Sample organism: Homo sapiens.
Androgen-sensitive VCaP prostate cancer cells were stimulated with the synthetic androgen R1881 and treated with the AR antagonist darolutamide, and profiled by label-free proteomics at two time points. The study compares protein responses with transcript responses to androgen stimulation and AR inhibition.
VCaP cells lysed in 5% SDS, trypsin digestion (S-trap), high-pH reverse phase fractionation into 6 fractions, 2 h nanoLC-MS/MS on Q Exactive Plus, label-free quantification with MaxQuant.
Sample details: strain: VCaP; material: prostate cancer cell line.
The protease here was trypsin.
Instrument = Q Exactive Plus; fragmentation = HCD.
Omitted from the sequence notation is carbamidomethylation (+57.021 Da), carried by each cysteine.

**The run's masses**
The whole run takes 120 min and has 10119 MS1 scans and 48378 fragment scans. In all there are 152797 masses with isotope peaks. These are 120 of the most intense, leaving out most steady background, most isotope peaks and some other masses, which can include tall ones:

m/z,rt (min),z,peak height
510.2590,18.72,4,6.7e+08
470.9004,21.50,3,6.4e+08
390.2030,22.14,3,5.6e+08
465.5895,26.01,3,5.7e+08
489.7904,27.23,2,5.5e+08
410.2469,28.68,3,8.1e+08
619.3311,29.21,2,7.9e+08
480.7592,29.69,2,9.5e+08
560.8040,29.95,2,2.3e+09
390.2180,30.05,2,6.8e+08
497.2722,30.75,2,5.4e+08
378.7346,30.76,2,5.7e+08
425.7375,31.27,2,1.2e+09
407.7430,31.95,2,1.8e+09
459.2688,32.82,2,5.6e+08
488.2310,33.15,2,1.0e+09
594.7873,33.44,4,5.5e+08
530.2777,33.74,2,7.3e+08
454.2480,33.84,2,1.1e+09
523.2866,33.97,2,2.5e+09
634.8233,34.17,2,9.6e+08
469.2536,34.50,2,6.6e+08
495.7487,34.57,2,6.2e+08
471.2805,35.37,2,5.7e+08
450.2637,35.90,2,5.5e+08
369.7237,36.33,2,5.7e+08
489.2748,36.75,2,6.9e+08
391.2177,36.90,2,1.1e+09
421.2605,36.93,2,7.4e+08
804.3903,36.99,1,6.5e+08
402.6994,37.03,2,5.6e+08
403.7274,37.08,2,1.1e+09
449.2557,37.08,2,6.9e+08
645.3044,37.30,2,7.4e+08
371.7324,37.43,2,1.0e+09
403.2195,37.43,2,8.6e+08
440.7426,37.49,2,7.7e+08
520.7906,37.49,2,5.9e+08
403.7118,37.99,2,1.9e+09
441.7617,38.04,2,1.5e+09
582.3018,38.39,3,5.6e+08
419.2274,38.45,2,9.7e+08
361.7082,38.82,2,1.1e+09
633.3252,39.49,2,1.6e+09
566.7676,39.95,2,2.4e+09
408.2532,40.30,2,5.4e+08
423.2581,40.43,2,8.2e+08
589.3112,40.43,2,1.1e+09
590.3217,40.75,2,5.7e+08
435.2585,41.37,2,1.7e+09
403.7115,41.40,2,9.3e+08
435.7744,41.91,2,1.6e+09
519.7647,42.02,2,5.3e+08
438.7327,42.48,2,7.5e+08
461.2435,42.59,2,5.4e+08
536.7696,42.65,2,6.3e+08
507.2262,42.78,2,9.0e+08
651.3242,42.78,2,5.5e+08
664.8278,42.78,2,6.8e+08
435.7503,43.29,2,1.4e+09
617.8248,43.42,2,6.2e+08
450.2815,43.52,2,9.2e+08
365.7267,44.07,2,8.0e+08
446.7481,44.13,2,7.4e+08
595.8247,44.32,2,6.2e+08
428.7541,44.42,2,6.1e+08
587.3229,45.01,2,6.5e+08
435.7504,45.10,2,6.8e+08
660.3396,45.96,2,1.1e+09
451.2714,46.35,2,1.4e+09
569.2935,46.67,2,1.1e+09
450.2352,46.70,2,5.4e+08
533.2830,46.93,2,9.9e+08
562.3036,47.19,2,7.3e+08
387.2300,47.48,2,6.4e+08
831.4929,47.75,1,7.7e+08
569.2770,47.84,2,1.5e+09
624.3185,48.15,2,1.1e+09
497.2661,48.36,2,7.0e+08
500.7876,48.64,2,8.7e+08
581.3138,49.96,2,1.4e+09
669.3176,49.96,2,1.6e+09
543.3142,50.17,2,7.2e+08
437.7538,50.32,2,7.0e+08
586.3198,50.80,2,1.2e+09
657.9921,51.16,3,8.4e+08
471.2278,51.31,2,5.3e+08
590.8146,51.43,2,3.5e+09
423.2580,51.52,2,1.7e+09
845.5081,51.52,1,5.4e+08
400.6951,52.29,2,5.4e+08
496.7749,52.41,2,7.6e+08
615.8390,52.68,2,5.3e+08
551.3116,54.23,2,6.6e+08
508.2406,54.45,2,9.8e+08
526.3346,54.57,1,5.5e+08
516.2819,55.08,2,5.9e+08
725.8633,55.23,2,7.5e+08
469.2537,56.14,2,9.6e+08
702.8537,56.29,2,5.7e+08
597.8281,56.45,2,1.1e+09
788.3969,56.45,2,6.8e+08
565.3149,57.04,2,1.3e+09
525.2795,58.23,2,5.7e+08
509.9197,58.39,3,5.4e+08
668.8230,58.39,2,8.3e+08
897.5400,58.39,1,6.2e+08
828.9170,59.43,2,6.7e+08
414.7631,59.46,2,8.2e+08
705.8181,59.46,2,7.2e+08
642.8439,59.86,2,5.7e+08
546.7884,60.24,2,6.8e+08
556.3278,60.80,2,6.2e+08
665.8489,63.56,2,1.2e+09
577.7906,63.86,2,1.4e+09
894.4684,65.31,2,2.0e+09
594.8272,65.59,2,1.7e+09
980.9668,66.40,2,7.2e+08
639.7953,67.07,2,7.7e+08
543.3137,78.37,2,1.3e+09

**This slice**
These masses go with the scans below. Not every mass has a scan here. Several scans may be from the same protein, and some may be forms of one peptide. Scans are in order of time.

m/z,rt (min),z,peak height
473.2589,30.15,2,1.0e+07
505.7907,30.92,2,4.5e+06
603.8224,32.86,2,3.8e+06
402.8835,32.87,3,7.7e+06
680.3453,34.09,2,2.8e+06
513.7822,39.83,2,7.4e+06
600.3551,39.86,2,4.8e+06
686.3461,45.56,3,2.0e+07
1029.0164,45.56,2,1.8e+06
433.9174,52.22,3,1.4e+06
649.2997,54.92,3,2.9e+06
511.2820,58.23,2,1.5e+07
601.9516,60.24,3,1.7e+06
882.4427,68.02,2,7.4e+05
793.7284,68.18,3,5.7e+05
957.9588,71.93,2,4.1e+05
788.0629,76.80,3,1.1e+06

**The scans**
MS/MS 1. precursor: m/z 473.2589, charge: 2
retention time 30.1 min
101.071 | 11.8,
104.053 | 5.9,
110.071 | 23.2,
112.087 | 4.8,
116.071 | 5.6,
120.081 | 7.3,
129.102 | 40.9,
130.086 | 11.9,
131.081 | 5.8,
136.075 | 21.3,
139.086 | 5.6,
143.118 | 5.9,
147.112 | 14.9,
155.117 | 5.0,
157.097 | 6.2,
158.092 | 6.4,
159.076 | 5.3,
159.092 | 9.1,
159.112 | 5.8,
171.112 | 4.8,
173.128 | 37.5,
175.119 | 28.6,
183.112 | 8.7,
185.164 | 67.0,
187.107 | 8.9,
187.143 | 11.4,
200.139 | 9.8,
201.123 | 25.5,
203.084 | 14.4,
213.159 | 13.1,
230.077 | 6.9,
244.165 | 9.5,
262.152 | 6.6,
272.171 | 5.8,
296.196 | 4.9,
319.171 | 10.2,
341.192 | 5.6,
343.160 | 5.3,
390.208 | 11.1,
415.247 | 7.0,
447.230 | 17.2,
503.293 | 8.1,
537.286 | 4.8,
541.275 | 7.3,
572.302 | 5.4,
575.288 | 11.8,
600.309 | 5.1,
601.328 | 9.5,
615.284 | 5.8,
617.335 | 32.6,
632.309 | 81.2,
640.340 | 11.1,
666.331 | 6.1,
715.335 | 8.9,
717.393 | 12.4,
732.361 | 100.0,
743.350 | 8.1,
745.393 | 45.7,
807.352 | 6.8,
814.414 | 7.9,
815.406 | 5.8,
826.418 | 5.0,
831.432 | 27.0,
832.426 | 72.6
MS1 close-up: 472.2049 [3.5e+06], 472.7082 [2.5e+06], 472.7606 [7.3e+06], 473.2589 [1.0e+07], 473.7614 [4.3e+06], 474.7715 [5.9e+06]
Fragment annotation:
* 175.12 = y1
* 319.17 = y3
* 447.23 = y4
* 575.29 = y5
* 632.31 = y6
* 745.39 = y7
* 832.43 = y8
* 201.12 = b2
* 158.09 = y1-NH3
* 615.28 = y6-NH3
* 814.41 = y8-H2O
* 815.41 = y8-NH3
* 183.11 = b2-H2O
* 296.20 = b3-H2O
* 173.13 = a2
* 101.07 = imm(Q)
* 112.09 = imm(R-NH3)
Top candidate: ISLGQQSGR (99%)
From: Multiple PDZ domain protein (MPDZ, O75970)

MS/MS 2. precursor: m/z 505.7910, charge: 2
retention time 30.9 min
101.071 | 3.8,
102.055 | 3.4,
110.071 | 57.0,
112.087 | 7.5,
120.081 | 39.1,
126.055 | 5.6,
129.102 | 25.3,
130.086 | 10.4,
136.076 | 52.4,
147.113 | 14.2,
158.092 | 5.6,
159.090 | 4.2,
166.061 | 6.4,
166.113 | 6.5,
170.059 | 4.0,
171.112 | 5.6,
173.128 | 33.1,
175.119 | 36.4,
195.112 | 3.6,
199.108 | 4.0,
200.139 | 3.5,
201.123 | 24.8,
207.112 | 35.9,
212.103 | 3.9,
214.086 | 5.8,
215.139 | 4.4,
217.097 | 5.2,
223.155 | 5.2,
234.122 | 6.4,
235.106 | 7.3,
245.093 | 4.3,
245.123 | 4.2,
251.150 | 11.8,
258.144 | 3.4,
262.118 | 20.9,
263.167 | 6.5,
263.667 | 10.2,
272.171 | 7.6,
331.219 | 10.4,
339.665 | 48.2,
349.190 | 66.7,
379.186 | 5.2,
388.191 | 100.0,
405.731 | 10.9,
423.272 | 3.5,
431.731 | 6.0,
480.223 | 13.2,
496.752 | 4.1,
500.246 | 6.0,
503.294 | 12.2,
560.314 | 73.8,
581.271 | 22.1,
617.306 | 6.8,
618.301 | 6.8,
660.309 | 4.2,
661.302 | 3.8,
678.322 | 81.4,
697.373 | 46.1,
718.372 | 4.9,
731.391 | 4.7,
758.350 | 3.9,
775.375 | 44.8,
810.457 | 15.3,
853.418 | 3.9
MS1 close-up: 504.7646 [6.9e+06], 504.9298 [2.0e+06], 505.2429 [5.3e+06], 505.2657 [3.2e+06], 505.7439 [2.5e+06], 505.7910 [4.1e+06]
Fragment annotation:
* 175.12 = y1
* 503.29 = y5
* 560.31 = y6
* 697.37 = y7
* 349.19 = y7++
* 810.46 = y8
* 405.73 = y8++
* 201.12 = b2
* 158.09 = y1-NH3
* 245.12 = y2-NH3
* 173.13 = a2
* 110.07 = imm(H)
* 112.09 = imm(R-NH3)
Top candidate: SIIHGGAISR (99%)
From: Multiple PDZ domain protein (MPDZ, O75970)

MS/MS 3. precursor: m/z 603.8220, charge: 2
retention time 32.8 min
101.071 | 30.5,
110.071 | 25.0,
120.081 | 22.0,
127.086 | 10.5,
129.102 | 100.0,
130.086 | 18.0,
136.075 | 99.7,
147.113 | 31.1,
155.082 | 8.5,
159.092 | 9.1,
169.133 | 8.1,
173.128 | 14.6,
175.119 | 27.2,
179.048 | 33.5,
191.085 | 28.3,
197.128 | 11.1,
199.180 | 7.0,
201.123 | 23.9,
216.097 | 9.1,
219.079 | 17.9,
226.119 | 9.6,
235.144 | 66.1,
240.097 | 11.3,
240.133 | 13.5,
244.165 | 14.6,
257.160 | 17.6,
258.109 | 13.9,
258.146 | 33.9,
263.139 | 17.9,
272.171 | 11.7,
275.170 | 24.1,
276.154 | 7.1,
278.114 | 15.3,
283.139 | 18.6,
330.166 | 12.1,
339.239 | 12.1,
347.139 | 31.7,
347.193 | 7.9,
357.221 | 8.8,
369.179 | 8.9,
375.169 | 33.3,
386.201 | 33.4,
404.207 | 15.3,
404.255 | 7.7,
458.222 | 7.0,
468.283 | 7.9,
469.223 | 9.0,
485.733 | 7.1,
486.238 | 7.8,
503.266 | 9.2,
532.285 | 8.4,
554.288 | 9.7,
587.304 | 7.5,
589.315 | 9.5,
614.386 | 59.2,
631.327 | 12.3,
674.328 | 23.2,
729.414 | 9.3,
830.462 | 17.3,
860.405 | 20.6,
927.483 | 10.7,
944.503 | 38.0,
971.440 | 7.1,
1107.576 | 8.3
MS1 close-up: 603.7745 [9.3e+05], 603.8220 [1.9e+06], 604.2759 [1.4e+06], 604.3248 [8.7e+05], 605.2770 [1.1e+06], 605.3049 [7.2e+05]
Fragment annotation:
* 147.11 = y1
* 276.15 = y2
* 614.39 = y5
* 729.41 = y6
* 830.46 = y7
* 944.50 = y8
* 1107.58 = y9
* 554.29 = y9++
* 263.14 = b2
* 129.10 = y1-H2O
* 130.09 = y1-NH3
* 258.15 = y2-H2O
* 927.48 = y8-NH3
* 235.14 = a2
* 339.24 = PLK internal
* 468.28 = PLKE internal
* 136.08 = imm(Y)
Top candidate: VYNTDPLKEK (99%)
From: WD repeat domain phosphoinositide-interacting protein 3 (WDR45B, Q5MNZ6)

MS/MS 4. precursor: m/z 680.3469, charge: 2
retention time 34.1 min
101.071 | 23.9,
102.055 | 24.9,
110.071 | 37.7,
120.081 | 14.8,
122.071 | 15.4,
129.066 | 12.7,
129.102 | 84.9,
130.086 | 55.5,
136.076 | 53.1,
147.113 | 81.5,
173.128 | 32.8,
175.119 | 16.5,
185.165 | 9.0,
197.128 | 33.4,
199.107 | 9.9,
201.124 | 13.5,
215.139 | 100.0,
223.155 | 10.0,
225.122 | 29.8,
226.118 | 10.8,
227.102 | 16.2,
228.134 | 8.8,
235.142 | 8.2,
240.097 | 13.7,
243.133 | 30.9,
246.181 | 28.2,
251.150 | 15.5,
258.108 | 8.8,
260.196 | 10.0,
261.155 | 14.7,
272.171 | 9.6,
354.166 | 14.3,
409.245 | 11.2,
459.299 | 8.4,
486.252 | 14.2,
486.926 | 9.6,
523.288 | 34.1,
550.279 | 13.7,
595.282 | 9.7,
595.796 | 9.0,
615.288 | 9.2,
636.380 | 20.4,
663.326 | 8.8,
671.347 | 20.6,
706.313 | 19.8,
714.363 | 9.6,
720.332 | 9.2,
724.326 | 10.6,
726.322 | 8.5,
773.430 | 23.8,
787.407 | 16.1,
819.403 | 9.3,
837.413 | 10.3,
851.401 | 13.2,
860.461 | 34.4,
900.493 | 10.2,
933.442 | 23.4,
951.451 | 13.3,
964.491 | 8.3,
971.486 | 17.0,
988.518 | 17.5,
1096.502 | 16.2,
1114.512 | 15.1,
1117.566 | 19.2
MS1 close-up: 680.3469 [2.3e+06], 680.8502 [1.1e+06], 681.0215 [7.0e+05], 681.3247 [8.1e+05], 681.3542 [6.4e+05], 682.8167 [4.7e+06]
Fragment annotation:
* 147.11 = y1
* 246.18 = y2
* 409.25 = y3
* 523.29 = y4
* 773.43 = y6
* 860.46 = y7
* 988.52 = y8
* 1117.57 = y9
* 243.13 = b2
* 724.33 = b6
* 837.41 = b7
* 951.45 = b8
* 1114.51 = b9
* 129.10 = y1-H2O
* 130.09 = y1-NH3
* 971.49 = y8-NH3
* 486.25 = y8-NH3++
* 550.28 = y9-H2O++
* 225.12 = b2-H2O
* 354.17 = b3-H2O
* 706.31 = b6-H2O
* 819.40 = b7-H2O
* 933.44 = b8-H2O
* 1096.50 = b9-H2O
* 102.06 = a1
* 215.14 = a2
* 671.35 = precursor-H2O++
* 223.16 = HI-CO internal
* 228.13 = IN internal
* 240.10 = EQ-H2O internal
* 251.15 = HI internal
* 258.11 = EQ internal
* 101.07 = imm(Q)
* 110.07 = imm(H)
* 136.08 = imm(Y)
Top candidate: ELEQSHINYVK (99%)
From: GRIP and coiled-coil domain-containing protein 2 (GCC2, Q8IWJ2)

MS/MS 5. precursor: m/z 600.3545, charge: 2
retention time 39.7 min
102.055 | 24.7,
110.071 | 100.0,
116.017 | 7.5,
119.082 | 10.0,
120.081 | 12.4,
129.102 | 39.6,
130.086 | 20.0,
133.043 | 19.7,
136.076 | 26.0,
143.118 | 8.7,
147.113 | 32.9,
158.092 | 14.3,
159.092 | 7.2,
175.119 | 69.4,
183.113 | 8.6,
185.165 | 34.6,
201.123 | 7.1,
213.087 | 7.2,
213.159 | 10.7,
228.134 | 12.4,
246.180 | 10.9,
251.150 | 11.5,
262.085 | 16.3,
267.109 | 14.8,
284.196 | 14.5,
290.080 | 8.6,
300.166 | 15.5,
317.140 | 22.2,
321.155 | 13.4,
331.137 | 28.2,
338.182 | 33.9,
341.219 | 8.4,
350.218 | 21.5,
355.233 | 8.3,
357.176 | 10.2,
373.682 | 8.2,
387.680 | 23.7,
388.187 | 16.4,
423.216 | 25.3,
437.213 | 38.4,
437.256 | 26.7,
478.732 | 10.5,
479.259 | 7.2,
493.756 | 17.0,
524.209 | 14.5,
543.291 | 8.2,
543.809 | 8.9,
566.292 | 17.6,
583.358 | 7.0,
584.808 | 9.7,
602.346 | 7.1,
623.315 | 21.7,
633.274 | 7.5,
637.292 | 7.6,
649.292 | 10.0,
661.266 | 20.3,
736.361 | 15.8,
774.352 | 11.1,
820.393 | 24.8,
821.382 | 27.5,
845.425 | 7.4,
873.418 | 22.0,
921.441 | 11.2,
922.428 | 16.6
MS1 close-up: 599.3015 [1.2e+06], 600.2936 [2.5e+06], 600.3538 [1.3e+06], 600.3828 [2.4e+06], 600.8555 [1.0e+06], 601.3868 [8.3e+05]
Fragment annotation:
* 147.11 = y1
* 246.18 = y2
* 602.35 = y5
* 543.81 = y9++
* 228.13 = b2
* 357.18 = b3
* 129.10 = y1-H2O
* 130.09 = y1-NH3
* 102.06 = imm(E)
Top candidate: LNELKENLVK (90%)
From: GRIP and coiled-coil domain-containing protein 2 (GCC2, Q8IWJ2)

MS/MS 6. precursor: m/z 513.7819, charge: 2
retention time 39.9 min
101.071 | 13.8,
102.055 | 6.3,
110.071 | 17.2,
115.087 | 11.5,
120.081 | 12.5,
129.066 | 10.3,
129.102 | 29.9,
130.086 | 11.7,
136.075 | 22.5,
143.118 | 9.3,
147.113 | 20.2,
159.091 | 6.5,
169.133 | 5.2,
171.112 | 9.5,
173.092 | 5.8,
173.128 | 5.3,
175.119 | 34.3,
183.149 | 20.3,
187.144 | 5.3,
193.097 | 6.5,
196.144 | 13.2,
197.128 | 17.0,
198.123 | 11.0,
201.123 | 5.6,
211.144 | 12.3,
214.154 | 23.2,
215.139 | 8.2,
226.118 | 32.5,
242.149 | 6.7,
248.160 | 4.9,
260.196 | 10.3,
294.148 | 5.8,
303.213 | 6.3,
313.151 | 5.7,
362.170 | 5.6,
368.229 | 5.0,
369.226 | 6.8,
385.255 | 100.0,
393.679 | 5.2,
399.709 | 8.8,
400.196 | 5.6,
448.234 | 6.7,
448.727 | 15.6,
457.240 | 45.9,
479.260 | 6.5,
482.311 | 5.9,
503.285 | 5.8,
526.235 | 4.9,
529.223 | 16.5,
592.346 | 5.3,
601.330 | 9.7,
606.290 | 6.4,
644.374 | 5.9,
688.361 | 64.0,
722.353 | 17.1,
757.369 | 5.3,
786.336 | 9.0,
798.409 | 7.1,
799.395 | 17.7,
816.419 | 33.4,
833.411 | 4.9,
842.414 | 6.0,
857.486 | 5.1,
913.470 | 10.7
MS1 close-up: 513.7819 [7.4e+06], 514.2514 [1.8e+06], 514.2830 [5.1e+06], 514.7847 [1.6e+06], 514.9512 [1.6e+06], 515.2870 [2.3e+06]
Fragment annotation:
* 175.12 = y1
* 385.26 = y3
* 601.33 = y5
* 688.36 = y6
* 816.42 = y7
* 913.47 = y8
* 457.24 = y8++
* 211.14 = b2
* 368.23 = y3-NH3
* 798.41 = y7-H2O
* 799.40 = y7-NH3
* 399.71 = y7-H2O++
* 400.20 = y7-NH3++
* 448.23 = y8-H2O++
* 448.73 = y8-NH3++
* 183.15 = a2
* 198.12 = PQ-CO internal
* 226.12 = PQ internal
* 313.15 = PQS internal
* 529.22 = PQSTD internal
* 101.07 = imm(Q)
Top candidate: LPQSTDPLR (99%)
From: Beta-mannosidase (MANBA, O00462)

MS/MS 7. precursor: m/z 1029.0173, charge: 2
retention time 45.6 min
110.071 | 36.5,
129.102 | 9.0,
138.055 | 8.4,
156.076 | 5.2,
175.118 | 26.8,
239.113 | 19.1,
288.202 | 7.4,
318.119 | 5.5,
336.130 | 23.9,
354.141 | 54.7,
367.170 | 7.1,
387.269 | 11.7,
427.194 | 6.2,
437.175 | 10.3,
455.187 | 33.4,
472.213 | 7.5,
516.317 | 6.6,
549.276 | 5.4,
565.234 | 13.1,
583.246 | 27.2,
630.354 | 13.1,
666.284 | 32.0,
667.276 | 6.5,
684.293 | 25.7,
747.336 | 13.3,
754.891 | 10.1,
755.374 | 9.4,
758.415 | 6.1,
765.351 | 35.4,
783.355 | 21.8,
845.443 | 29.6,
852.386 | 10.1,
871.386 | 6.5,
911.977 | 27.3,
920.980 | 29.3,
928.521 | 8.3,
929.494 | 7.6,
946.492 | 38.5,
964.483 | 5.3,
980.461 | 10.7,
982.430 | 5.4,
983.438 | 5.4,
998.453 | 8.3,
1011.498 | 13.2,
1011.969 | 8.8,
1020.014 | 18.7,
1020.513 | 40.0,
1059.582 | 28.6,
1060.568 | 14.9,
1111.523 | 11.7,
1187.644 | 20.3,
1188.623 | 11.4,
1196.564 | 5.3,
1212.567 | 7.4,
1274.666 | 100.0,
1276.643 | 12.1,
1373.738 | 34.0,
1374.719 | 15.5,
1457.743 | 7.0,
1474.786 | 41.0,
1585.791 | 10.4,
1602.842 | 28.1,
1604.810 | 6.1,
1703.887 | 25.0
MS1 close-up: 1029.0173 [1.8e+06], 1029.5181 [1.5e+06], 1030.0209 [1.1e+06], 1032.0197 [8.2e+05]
Fragment annotation:
* 175.12 = y1
* 288.20 = y2
* 387.27 = y3
* 516.32 = y4
* 630.35 = y5
* 758.42 = y6
* 845.44 = y7
* 946.49 = y8
* 1059.58 = y9
* 1187.64 = y10
* 1274.67 = y11
* 1373.74 = y12
* 1474.79 = y13
* 1602.84 = y14
* 1703.89 = y15
* 920.98 = y16++
* 354.14 = b3
* 455.19 = b4
* 583.25 = b5
* 684.29 = b6
* 783.36 = b7
* 998.45 = b9
* 1111.52 = b10
* 1212.57 = b11
* 1457.74 = y13-NH3
* 1585.79 = y14-NH3
* 911.98 = y16-H2O++
* 336.13 = b3-H2O
* 437.18 = b4-H2O
* 565.23 = b5-H2O
* 666.28 = b6-H2O
* 667.28 = b6-NH3
* 765.35 = b7-H2O
* 852.39 = b8-H2O
* 427.19 = a4
* 1020.01 = precursor-H2O++
* 1020.51 = precursor-NH3++
* 239.11 = HT internal
* 367.17 = HTQ internal
* 110.07 = imm(H)
Top candidate: SEHTQTVSQLTSQNEVLR (99%)
From: GRIP and coiled-coil domain-containing protein 2 (GCC2, Q8IWJ2)

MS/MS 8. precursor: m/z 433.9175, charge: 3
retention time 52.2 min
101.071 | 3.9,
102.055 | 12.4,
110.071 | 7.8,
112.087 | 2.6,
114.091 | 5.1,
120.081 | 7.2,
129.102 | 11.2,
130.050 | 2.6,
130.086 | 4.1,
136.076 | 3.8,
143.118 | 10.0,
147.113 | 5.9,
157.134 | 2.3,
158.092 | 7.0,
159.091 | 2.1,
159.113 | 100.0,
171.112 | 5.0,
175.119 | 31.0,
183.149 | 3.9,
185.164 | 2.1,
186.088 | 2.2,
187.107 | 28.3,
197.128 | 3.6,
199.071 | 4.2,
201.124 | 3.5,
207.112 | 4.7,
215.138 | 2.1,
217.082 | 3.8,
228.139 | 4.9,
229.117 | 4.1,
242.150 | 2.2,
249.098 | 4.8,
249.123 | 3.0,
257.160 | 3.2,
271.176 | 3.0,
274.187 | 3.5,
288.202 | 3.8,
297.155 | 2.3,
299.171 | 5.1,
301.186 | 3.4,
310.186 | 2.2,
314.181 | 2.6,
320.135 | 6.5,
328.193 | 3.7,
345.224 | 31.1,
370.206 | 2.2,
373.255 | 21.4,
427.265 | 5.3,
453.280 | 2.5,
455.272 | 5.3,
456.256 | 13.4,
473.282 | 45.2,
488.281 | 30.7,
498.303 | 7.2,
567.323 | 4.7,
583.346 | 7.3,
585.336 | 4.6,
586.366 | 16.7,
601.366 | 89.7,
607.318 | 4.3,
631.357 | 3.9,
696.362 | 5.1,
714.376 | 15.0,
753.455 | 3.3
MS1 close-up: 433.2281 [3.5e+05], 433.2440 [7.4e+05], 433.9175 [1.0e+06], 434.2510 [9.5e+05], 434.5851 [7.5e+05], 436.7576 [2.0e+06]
Fragment annotation:
* 175.12 = y1
* 288.20 = y2
* 345.22 = y3
* 473.28 = y4
* 586.37 = y5
* 314.18 = b3
* 427.27 = b4
* 498.30 = b5
* 585.34 = b6
* 714.38 = b7
* 158.09 = y1-NH3
* 271.18 = y2-NH3
* 455.27 = y4-H2O
* 456.26 = y4-NH3
* 297.16 = b3-NH3
* 567.32 = b6-H2O
* 696.36 = b7-H2O
* 299.17 = NAL internal
* 370.21 = NALA internal
* 101.07 = imm(Q)
* 102.06 = imm(E)
* 112.09 = imm(R-NH3)
Top candidate: KNALASEIQGLR (99%)
From: Multiple PDZ domain protein (MPDZ, O75970)

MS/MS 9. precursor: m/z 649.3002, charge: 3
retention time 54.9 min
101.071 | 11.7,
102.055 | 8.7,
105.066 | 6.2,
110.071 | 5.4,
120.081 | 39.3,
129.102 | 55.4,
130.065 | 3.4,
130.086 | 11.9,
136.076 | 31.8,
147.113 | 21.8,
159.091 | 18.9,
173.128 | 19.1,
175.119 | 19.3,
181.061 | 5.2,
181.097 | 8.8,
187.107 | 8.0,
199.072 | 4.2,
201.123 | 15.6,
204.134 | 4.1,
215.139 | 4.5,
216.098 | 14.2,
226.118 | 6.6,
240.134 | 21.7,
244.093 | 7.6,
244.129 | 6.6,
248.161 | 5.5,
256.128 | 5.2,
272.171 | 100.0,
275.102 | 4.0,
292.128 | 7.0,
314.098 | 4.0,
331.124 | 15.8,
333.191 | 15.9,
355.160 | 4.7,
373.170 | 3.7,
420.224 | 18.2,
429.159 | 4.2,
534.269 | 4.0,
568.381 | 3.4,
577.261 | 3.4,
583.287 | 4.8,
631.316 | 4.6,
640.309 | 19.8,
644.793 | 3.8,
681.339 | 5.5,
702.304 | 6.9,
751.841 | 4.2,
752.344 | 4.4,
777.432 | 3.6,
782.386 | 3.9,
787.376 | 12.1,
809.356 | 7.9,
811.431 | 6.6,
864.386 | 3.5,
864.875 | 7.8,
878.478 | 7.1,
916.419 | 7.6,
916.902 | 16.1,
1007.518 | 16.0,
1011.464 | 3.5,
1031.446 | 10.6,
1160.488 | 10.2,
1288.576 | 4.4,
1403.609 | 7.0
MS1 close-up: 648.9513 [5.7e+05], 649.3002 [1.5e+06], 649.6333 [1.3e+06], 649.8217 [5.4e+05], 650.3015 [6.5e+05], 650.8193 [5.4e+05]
Fragment annotation:
* 147.11 = y1
* 333.19 = y2
* 420.22 = y3
* 583.29 = y4
* 640.31 = y5
* 787.38 = y6
* 916.42 = y7
* 1031.45 = y8
* 1160.49 = y9
* 1288.58 = y10
* 644.79 = y10++
* 1403.61 = y11
* 702.30 = y11++
* 751.84 = y12++
* 809.36 = y13++
* 916.90 = y15++
* 201.12 = b2
* 129.10 = y1-H2O
* 130.09 = y1-NH3
* 864.39 = y14-H2O++
* 864.88 = y14-NH3++
* 173.13 = a2
* 216.10 = SQ internal
* 244.09 = QD internal
* 244.13 = DK internal
* 331.12 = SQD internal
* 355.16 = DKE-H2O internal
* 373.17 = DKE internal
* 101.07 = imm(Q)
* 102.06 = imm(E)
* 120.08 = imm(F)
* 136.08 = imm(Y)
* 159.09 = imm(W)
* 752.34 = y12++ isotope
Top candidate: ISQDVDKEDEFGYSWK (99%)
From: Multiple PDZ domain protein (MPDZ, O75970)

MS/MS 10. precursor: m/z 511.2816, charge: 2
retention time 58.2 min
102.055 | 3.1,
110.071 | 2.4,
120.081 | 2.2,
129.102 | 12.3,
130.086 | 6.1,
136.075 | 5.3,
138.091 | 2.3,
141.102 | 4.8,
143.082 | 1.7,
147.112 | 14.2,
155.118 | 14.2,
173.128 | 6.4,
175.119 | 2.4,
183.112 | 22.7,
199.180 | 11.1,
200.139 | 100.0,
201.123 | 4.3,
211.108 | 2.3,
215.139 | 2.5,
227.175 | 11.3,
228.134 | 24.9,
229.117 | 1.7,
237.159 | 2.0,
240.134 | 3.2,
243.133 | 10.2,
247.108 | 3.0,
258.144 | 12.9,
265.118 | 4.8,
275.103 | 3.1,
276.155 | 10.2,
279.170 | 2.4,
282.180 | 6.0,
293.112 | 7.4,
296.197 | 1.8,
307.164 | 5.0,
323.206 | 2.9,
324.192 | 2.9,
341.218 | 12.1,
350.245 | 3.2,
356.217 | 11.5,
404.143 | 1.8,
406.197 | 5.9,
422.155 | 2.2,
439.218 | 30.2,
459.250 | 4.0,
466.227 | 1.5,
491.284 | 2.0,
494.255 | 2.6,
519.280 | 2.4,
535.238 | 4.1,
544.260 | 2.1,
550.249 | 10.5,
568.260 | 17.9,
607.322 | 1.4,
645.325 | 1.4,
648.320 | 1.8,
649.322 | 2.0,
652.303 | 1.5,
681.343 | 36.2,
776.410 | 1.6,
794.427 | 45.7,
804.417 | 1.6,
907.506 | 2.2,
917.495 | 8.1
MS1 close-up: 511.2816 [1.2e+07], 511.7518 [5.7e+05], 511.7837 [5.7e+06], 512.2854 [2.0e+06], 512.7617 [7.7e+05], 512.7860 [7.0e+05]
Fragment annotation:
* 147.11 = y1
* 276.16 = y2
* 439.22 = y3
* 568.26 = y4
* 681.34 = y5
* 794.43 = y6
* 907.51 = y7
* 228.13 = b2
* 341.22 = b3
* 129.10 = y1-H2O
* 130.09 = y1-NH3
* 258.14 = y2-H2O
* 550.25 = y4-H2O
* 776.41 = y6-H2O
* 211.11 = b2-NH3
* 323.21 = b3-H2O
* 324.19 = b3-NH3
* 200.14 = a2
* 199.18 = LL-CO internal
* 215.14 = LE-CO internal
* 227.18 = LL internal
* 243.13 = LE internal
* 265.12 = EY-CO internal
* 275.10 = EY-H2O internal
* 293.11 = EY internal
* 356.22 = LLE internal
* 404.14 = EYE-H2O internal
* 406.20 = LEY internal
* 422.16 = EYE internal
* 519.28 = LLEY internal
* 535.24 = LEYE internal
* 102.06 = imm(E)
* 136.08 = imm(Y)
Top candidate: NLLLEYEK (99%)
From: GRIP and coiled-coil domain-containing protein 2 (GCC2, Q8IWJ2)

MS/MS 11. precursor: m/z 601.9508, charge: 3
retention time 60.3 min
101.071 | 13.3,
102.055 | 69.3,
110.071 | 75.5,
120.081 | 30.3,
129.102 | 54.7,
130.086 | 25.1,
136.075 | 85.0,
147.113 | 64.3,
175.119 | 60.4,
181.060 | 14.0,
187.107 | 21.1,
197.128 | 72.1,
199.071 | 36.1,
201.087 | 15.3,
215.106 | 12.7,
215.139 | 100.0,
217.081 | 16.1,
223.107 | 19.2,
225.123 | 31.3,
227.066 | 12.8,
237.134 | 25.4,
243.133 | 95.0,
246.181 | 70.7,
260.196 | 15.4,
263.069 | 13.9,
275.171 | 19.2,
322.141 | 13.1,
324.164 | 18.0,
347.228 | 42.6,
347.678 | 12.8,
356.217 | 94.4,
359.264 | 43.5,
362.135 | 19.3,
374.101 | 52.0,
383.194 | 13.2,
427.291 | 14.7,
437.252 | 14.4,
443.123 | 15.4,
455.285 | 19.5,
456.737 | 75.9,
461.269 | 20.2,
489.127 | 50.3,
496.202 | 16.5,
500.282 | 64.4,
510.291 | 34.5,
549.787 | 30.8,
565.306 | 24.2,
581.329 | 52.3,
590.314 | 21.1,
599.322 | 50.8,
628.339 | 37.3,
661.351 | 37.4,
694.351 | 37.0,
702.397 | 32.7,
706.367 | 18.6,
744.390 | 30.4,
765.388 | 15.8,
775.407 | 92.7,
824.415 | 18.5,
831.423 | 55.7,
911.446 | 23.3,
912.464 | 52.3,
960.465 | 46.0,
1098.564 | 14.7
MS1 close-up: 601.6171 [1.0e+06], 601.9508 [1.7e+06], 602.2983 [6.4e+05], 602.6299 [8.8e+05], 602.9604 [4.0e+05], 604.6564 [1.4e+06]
Fragment annotation:
* 175.12 = y1
* 500.28 = y4
* 628.34 = y5
* 775.41 = y6
* 912.46 = y7
* 456.74 = y7++
* 1098.56 = y9
* 549.79 = y9++
* 599.32 = y10++
* 706.37 = y12++
* 590.31 = y10-H2O++
* 227.07 = b2-H2O
* 374.10 = b3-H2O
* 489.13 = b4-H2O
* 102.06 = a1
* 217.08 = a2
* 324.16 = SVH internal
* 362.14 = M(ox)DV internal
* 101.07 = imm(Q)
* 110.07 = imm(H)
* 120.08 = imm(F)
Top candidate: EDM(ox)DVVSVHFQPLDR isolated at M+1 (99%)
From: Post-GPI attachment to proteins factor 6 (PGAP6, Q9HCN3)

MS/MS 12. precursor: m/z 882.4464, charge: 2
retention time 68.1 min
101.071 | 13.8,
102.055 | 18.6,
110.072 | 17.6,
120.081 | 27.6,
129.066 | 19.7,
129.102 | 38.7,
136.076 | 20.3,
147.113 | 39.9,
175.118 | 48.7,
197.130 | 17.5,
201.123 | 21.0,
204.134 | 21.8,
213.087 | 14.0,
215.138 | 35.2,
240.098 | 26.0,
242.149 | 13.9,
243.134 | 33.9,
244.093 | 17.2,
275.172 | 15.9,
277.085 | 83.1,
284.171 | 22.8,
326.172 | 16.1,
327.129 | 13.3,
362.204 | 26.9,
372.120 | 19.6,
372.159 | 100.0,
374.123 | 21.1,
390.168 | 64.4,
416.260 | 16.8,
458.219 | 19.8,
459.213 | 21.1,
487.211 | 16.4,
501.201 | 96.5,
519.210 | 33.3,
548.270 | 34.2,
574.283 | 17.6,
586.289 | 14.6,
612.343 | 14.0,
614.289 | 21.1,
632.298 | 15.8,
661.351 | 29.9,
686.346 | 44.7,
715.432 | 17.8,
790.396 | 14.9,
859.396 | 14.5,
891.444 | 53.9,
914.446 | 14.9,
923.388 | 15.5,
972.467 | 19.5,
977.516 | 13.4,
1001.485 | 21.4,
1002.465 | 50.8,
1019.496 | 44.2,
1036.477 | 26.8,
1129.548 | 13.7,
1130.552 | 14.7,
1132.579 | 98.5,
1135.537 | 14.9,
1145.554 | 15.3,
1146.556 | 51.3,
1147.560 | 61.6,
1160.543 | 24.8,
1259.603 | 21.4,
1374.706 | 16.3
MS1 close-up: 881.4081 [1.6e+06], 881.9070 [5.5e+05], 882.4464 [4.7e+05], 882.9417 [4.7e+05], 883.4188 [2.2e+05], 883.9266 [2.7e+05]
Fragment annotation:
* 147.11 = y1
* 204.13 = y2
* 275.17 = y3
* 362.20 = y4
* 548.27 = y6
* 661.35 = y7
* 790.40 = y8
* 891.44 = y9
* 1019.50 = y10
* 1132.58 = y11
* 1374.71 = y13
* 243.13 = b2
* 390.17 = b3
* 519.21 = b4
* 632.30 = b5
* 129.10 = y1-H2O
* 1001.49 = y10-H2O
* 1002.47 = y10-NH3
* 326.17 = b3-CH4SO
* 372.16 = b3-H2O
* 501.20 = b4-H2O
* 614.29 = b5-H2O
* 102.06 = a1
* 215.14 = a2
* 129.07 = AG internal
* 242.15 = LQ internal
* 277.09 = M(ox)E internal
* 101.07 = imm(Q)
Top candidate: EIM(ox)EILQTELGESAGK (90%)
From: GRIP and coiled-coil domain-containing protein 2 (GCC2, Q8IWJ2)

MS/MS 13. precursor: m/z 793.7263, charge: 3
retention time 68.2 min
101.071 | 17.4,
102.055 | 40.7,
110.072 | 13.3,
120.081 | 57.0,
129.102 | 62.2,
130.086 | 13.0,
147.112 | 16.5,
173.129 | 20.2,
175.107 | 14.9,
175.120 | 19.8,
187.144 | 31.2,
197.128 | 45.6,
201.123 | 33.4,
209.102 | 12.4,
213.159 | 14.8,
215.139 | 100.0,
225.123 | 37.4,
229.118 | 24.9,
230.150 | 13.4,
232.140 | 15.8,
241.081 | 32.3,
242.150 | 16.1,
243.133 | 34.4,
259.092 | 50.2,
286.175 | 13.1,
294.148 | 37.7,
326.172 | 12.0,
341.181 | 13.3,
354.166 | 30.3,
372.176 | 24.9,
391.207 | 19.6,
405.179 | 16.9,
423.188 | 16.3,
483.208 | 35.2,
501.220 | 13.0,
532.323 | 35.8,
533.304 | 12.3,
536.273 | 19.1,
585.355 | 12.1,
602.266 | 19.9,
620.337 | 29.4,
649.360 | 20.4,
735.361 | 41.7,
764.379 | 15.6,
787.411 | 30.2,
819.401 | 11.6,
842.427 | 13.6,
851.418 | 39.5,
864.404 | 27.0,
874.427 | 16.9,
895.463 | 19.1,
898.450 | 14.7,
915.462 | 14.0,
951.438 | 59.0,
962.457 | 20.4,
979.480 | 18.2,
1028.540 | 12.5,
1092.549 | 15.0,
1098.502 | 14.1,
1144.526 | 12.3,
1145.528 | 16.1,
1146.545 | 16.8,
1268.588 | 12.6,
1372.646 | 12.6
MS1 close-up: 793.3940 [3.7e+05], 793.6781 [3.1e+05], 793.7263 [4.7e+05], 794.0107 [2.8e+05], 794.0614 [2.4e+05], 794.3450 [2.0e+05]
Fragment annotation:
* 147.11 = y1
* 294.15 = y2
* 423.19 = y3
* 536.27 = y4
* 649.36 = y5
* 764.38 = y6
* 851.42 = y7
* 979.48 = y8
* 1092.55 = y9
* 243.13 = b2
* 372.18 = b3
* 501.22 = b4
* 129.10 = y1-H2O
* 130.09 = y1-NH3
* 230.15 = y2-CH4SO
* 405.18 = y3-H2O
* 962.46 = y8-NH3
* 874.43 = y15-NH3++
* 225.12 = b2-H2O
* 354.17 = b3-H2O
* 483.21 = b4-H2O
* 1268.59 = b11-H2O
* 102.06 = a1
* 215.14 = a2
* 101.07 = imm(Q)
Top candidate: ELEEIQSEKEALQSDLLEM(ox)K isolated at M+1 (99%)
From: GRIP and coiled-coil domain-containing protein 2 (GCC2, Q8IWJ2)

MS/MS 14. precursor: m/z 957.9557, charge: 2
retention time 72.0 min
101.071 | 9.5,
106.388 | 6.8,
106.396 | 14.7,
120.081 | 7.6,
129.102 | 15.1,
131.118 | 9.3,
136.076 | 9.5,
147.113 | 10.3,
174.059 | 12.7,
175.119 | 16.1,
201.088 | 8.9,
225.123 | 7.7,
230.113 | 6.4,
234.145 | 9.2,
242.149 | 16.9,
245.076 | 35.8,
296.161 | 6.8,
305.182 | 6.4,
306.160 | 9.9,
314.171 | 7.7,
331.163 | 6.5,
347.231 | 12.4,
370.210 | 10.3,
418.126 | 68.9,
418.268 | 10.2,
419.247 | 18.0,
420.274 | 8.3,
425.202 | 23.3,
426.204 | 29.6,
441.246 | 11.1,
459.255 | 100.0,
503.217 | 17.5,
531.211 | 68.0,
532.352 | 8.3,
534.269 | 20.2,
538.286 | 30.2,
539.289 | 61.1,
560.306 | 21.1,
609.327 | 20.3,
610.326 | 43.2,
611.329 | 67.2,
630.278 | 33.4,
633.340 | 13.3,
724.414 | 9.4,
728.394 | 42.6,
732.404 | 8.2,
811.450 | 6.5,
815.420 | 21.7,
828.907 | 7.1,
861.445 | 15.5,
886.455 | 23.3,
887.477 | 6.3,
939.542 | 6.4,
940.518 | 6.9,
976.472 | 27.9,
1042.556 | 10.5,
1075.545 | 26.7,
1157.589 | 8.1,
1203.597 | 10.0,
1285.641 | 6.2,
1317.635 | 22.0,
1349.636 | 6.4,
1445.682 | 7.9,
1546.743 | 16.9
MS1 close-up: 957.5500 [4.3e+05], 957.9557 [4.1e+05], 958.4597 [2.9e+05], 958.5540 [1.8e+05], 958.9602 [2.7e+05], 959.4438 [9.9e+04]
Fragment annotation:
* 147.11 = y1
* 305.18 = y3
* 459.26 = y5
* 560.31 = y6
* 728.39 = y8
* 815.42 = y9
* 886.46 = y10
* 1042.56 = y12
* 1157.59 = y13
* 1285.64 = y14
* 174.06 = b1
* 418.13 = b3
* 531.21 = b4
* 630.28 = b5
* 129.10 = y1-H2O
* 441.25 = y5-H2O
* 503.22 = a4
* 101.07 = imm(Q)
Top candidate: (ac)-MEDLVQDGVASPATPGTGK (99%)
From: GRIP and coiled-coil domain-containing protein 2 (GCC2, Q8IWJ2)
Apparently also in the isolation window: LQQTQNQVDEVVDIMR, 2+, precursor 958.48. Ions: y1 175.12, b2 242.15, y2 306.16, b3 370.21, y3 419.25, y4 534.27, y5 633.34, y6 732.40, y7 861.45, y8 976.47, y9 1075.55, y10 1203.60, y13 1546.74

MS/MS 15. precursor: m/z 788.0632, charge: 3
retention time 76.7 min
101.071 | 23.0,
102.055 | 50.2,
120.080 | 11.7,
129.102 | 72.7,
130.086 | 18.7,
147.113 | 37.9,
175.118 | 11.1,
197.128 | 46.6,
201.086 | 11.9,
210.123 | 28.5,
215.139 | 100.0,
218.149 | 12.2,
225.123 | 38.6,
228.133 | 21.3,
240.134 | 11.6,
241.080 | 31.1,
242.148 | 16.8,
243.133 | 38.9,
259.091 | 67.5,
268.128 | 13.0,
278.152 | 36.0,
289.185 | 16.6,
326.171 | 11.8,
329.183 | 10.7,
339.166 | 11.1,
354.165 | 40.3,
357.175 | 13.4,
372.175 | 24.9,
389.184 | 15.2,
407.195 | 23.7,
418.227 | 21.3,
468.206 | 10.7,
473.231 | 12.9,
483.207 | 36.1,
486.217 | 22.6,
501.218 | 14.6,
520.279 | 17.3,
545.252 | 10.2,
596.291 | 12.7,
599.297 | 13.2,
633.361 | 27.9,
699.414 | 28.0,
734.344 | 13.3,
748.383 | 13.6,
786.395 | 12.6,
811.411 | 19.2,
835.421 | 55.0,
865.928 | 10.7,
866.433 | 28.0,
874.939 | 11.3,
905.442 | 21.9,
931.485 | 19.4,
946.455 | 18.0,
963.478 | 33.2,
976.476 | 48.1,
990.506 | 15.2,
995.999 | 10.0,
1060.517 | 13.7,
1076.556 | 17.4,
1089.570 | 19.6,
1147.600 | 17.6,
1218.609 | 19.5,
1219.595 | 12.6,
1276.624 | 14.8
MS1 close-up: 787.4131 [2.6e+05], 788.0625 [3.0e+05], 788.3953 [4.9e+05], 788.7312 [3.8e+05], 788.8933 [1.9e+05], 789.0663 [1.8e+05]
Fragment annotation:
* 147.11 = y1
* 278.15 = y2
* 407.20 = y3
* 520.28 = y4
* 633.36 = y5
* 748.38 = y6
* 835.42 = y7
* 963.48 = y8
* 1076.56 = y9
* 1147.60 = y10
* 874.94 = y15++
* 931.49 = y16++
* 996.00 = y17++
* 1060.52 = y18++
* 243.13 = b2
* 372.18 = b3
* 501.22 = b4
* 129.10 = y1-H2O
* 130.09 = y1-NH3
* 389.18 = y3-H2O
* 946.46 = y8-NH3
* 865.93 = y15-H2O++
* 866.43 = y15-NH3++
* 225.12 = b2-H2O
* 354.17 = b3-H2O
* 483.21 = b4-H2O
* 596.29 = b5-H2O
* 102.06 = a1
* 215.14 = a2
* 201.09 = EA internal
* 241.08 = EE-H2O internal
* 242.15 = IQ internal
* 259.09 = EE internal
* 329.18 = IQS internal
* 473.23 = QSEK internal
* 101.07 = imm(Q)
Top candidate: ELEEIQSEKEALQSDLLEMK (99%)
From: GRIP and coiled-coil domain-containing protein 2 (GCC2, Q8IWJ2)

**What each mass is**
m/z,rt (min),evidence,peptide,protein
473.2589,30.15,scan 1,ISLGQQSGR,MPDZ
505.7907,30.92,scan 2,SIIHGGAISR,MPDZ
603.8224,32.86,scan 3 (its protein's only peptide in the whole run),VYNTDPLKEK,WDR45B (rests on one peptide)
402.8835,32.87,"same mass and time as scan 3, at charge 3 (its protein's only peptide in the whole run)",VYNTDPLKEK,WDR45B (rests on one peptide)
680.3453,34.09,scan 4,ELEQSHINYVK,GCC2
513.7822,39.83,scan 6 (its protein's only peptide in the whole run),LPQSTDPLR,MANBA (rests on one peptide)
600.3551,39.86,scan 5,LNELKENLVK,GCC2
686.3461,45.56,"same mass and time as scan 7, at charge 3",SEHTQTVSQLTSQNEVLR,GCC2
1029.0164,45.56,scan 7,SEHTQTVSQLTSQNEVLR,GCC2
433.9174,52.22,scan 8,KNALASEIQGLR,MPDZ
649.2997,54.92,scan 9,ISQDVDKEDEFGYSWK,MPDZ
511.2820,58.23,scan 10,NLLLEYEK,GCC2
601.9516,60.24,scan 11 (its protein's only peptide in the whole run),EDM(ox)DVVSVHFQPLDR isolated at M+1,PGAP6 (rests on one peptide)
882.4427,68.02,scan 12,EIM(ox)EILQTELGESAGK,GCC2
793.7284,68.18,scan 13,ELEEIQSEKEALQSDLLEM(ox)K isolated at M+1,GCC2
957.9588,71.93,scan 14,(ac)-MEDLVQDGVASPATPGTGK,GCC2
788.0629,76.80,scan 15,ELEEIQSEKEALQSDLLEMK,GCC2

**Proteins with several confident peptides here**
- Scans 1, 2, 8 and 9: 4 peptides of Multiple PDZ domain protein (MPDZ, O75970). These scans cover residues 1035-1044, 1099-1107, 1320-1335 and 1850-1861 of its 2070 residues.
- Scans 4, 5, 7, 10, 12, 13, 14 and 15: 7 peptides of GRIP and coiled-coil domain-containing protein 2 (GCC2, Q8IWJ2). These scans cover residues 1-19, 119-129, 273-282, 485-500, 846-865, 1021-1028 and 1423-1440 of its 1684 residues.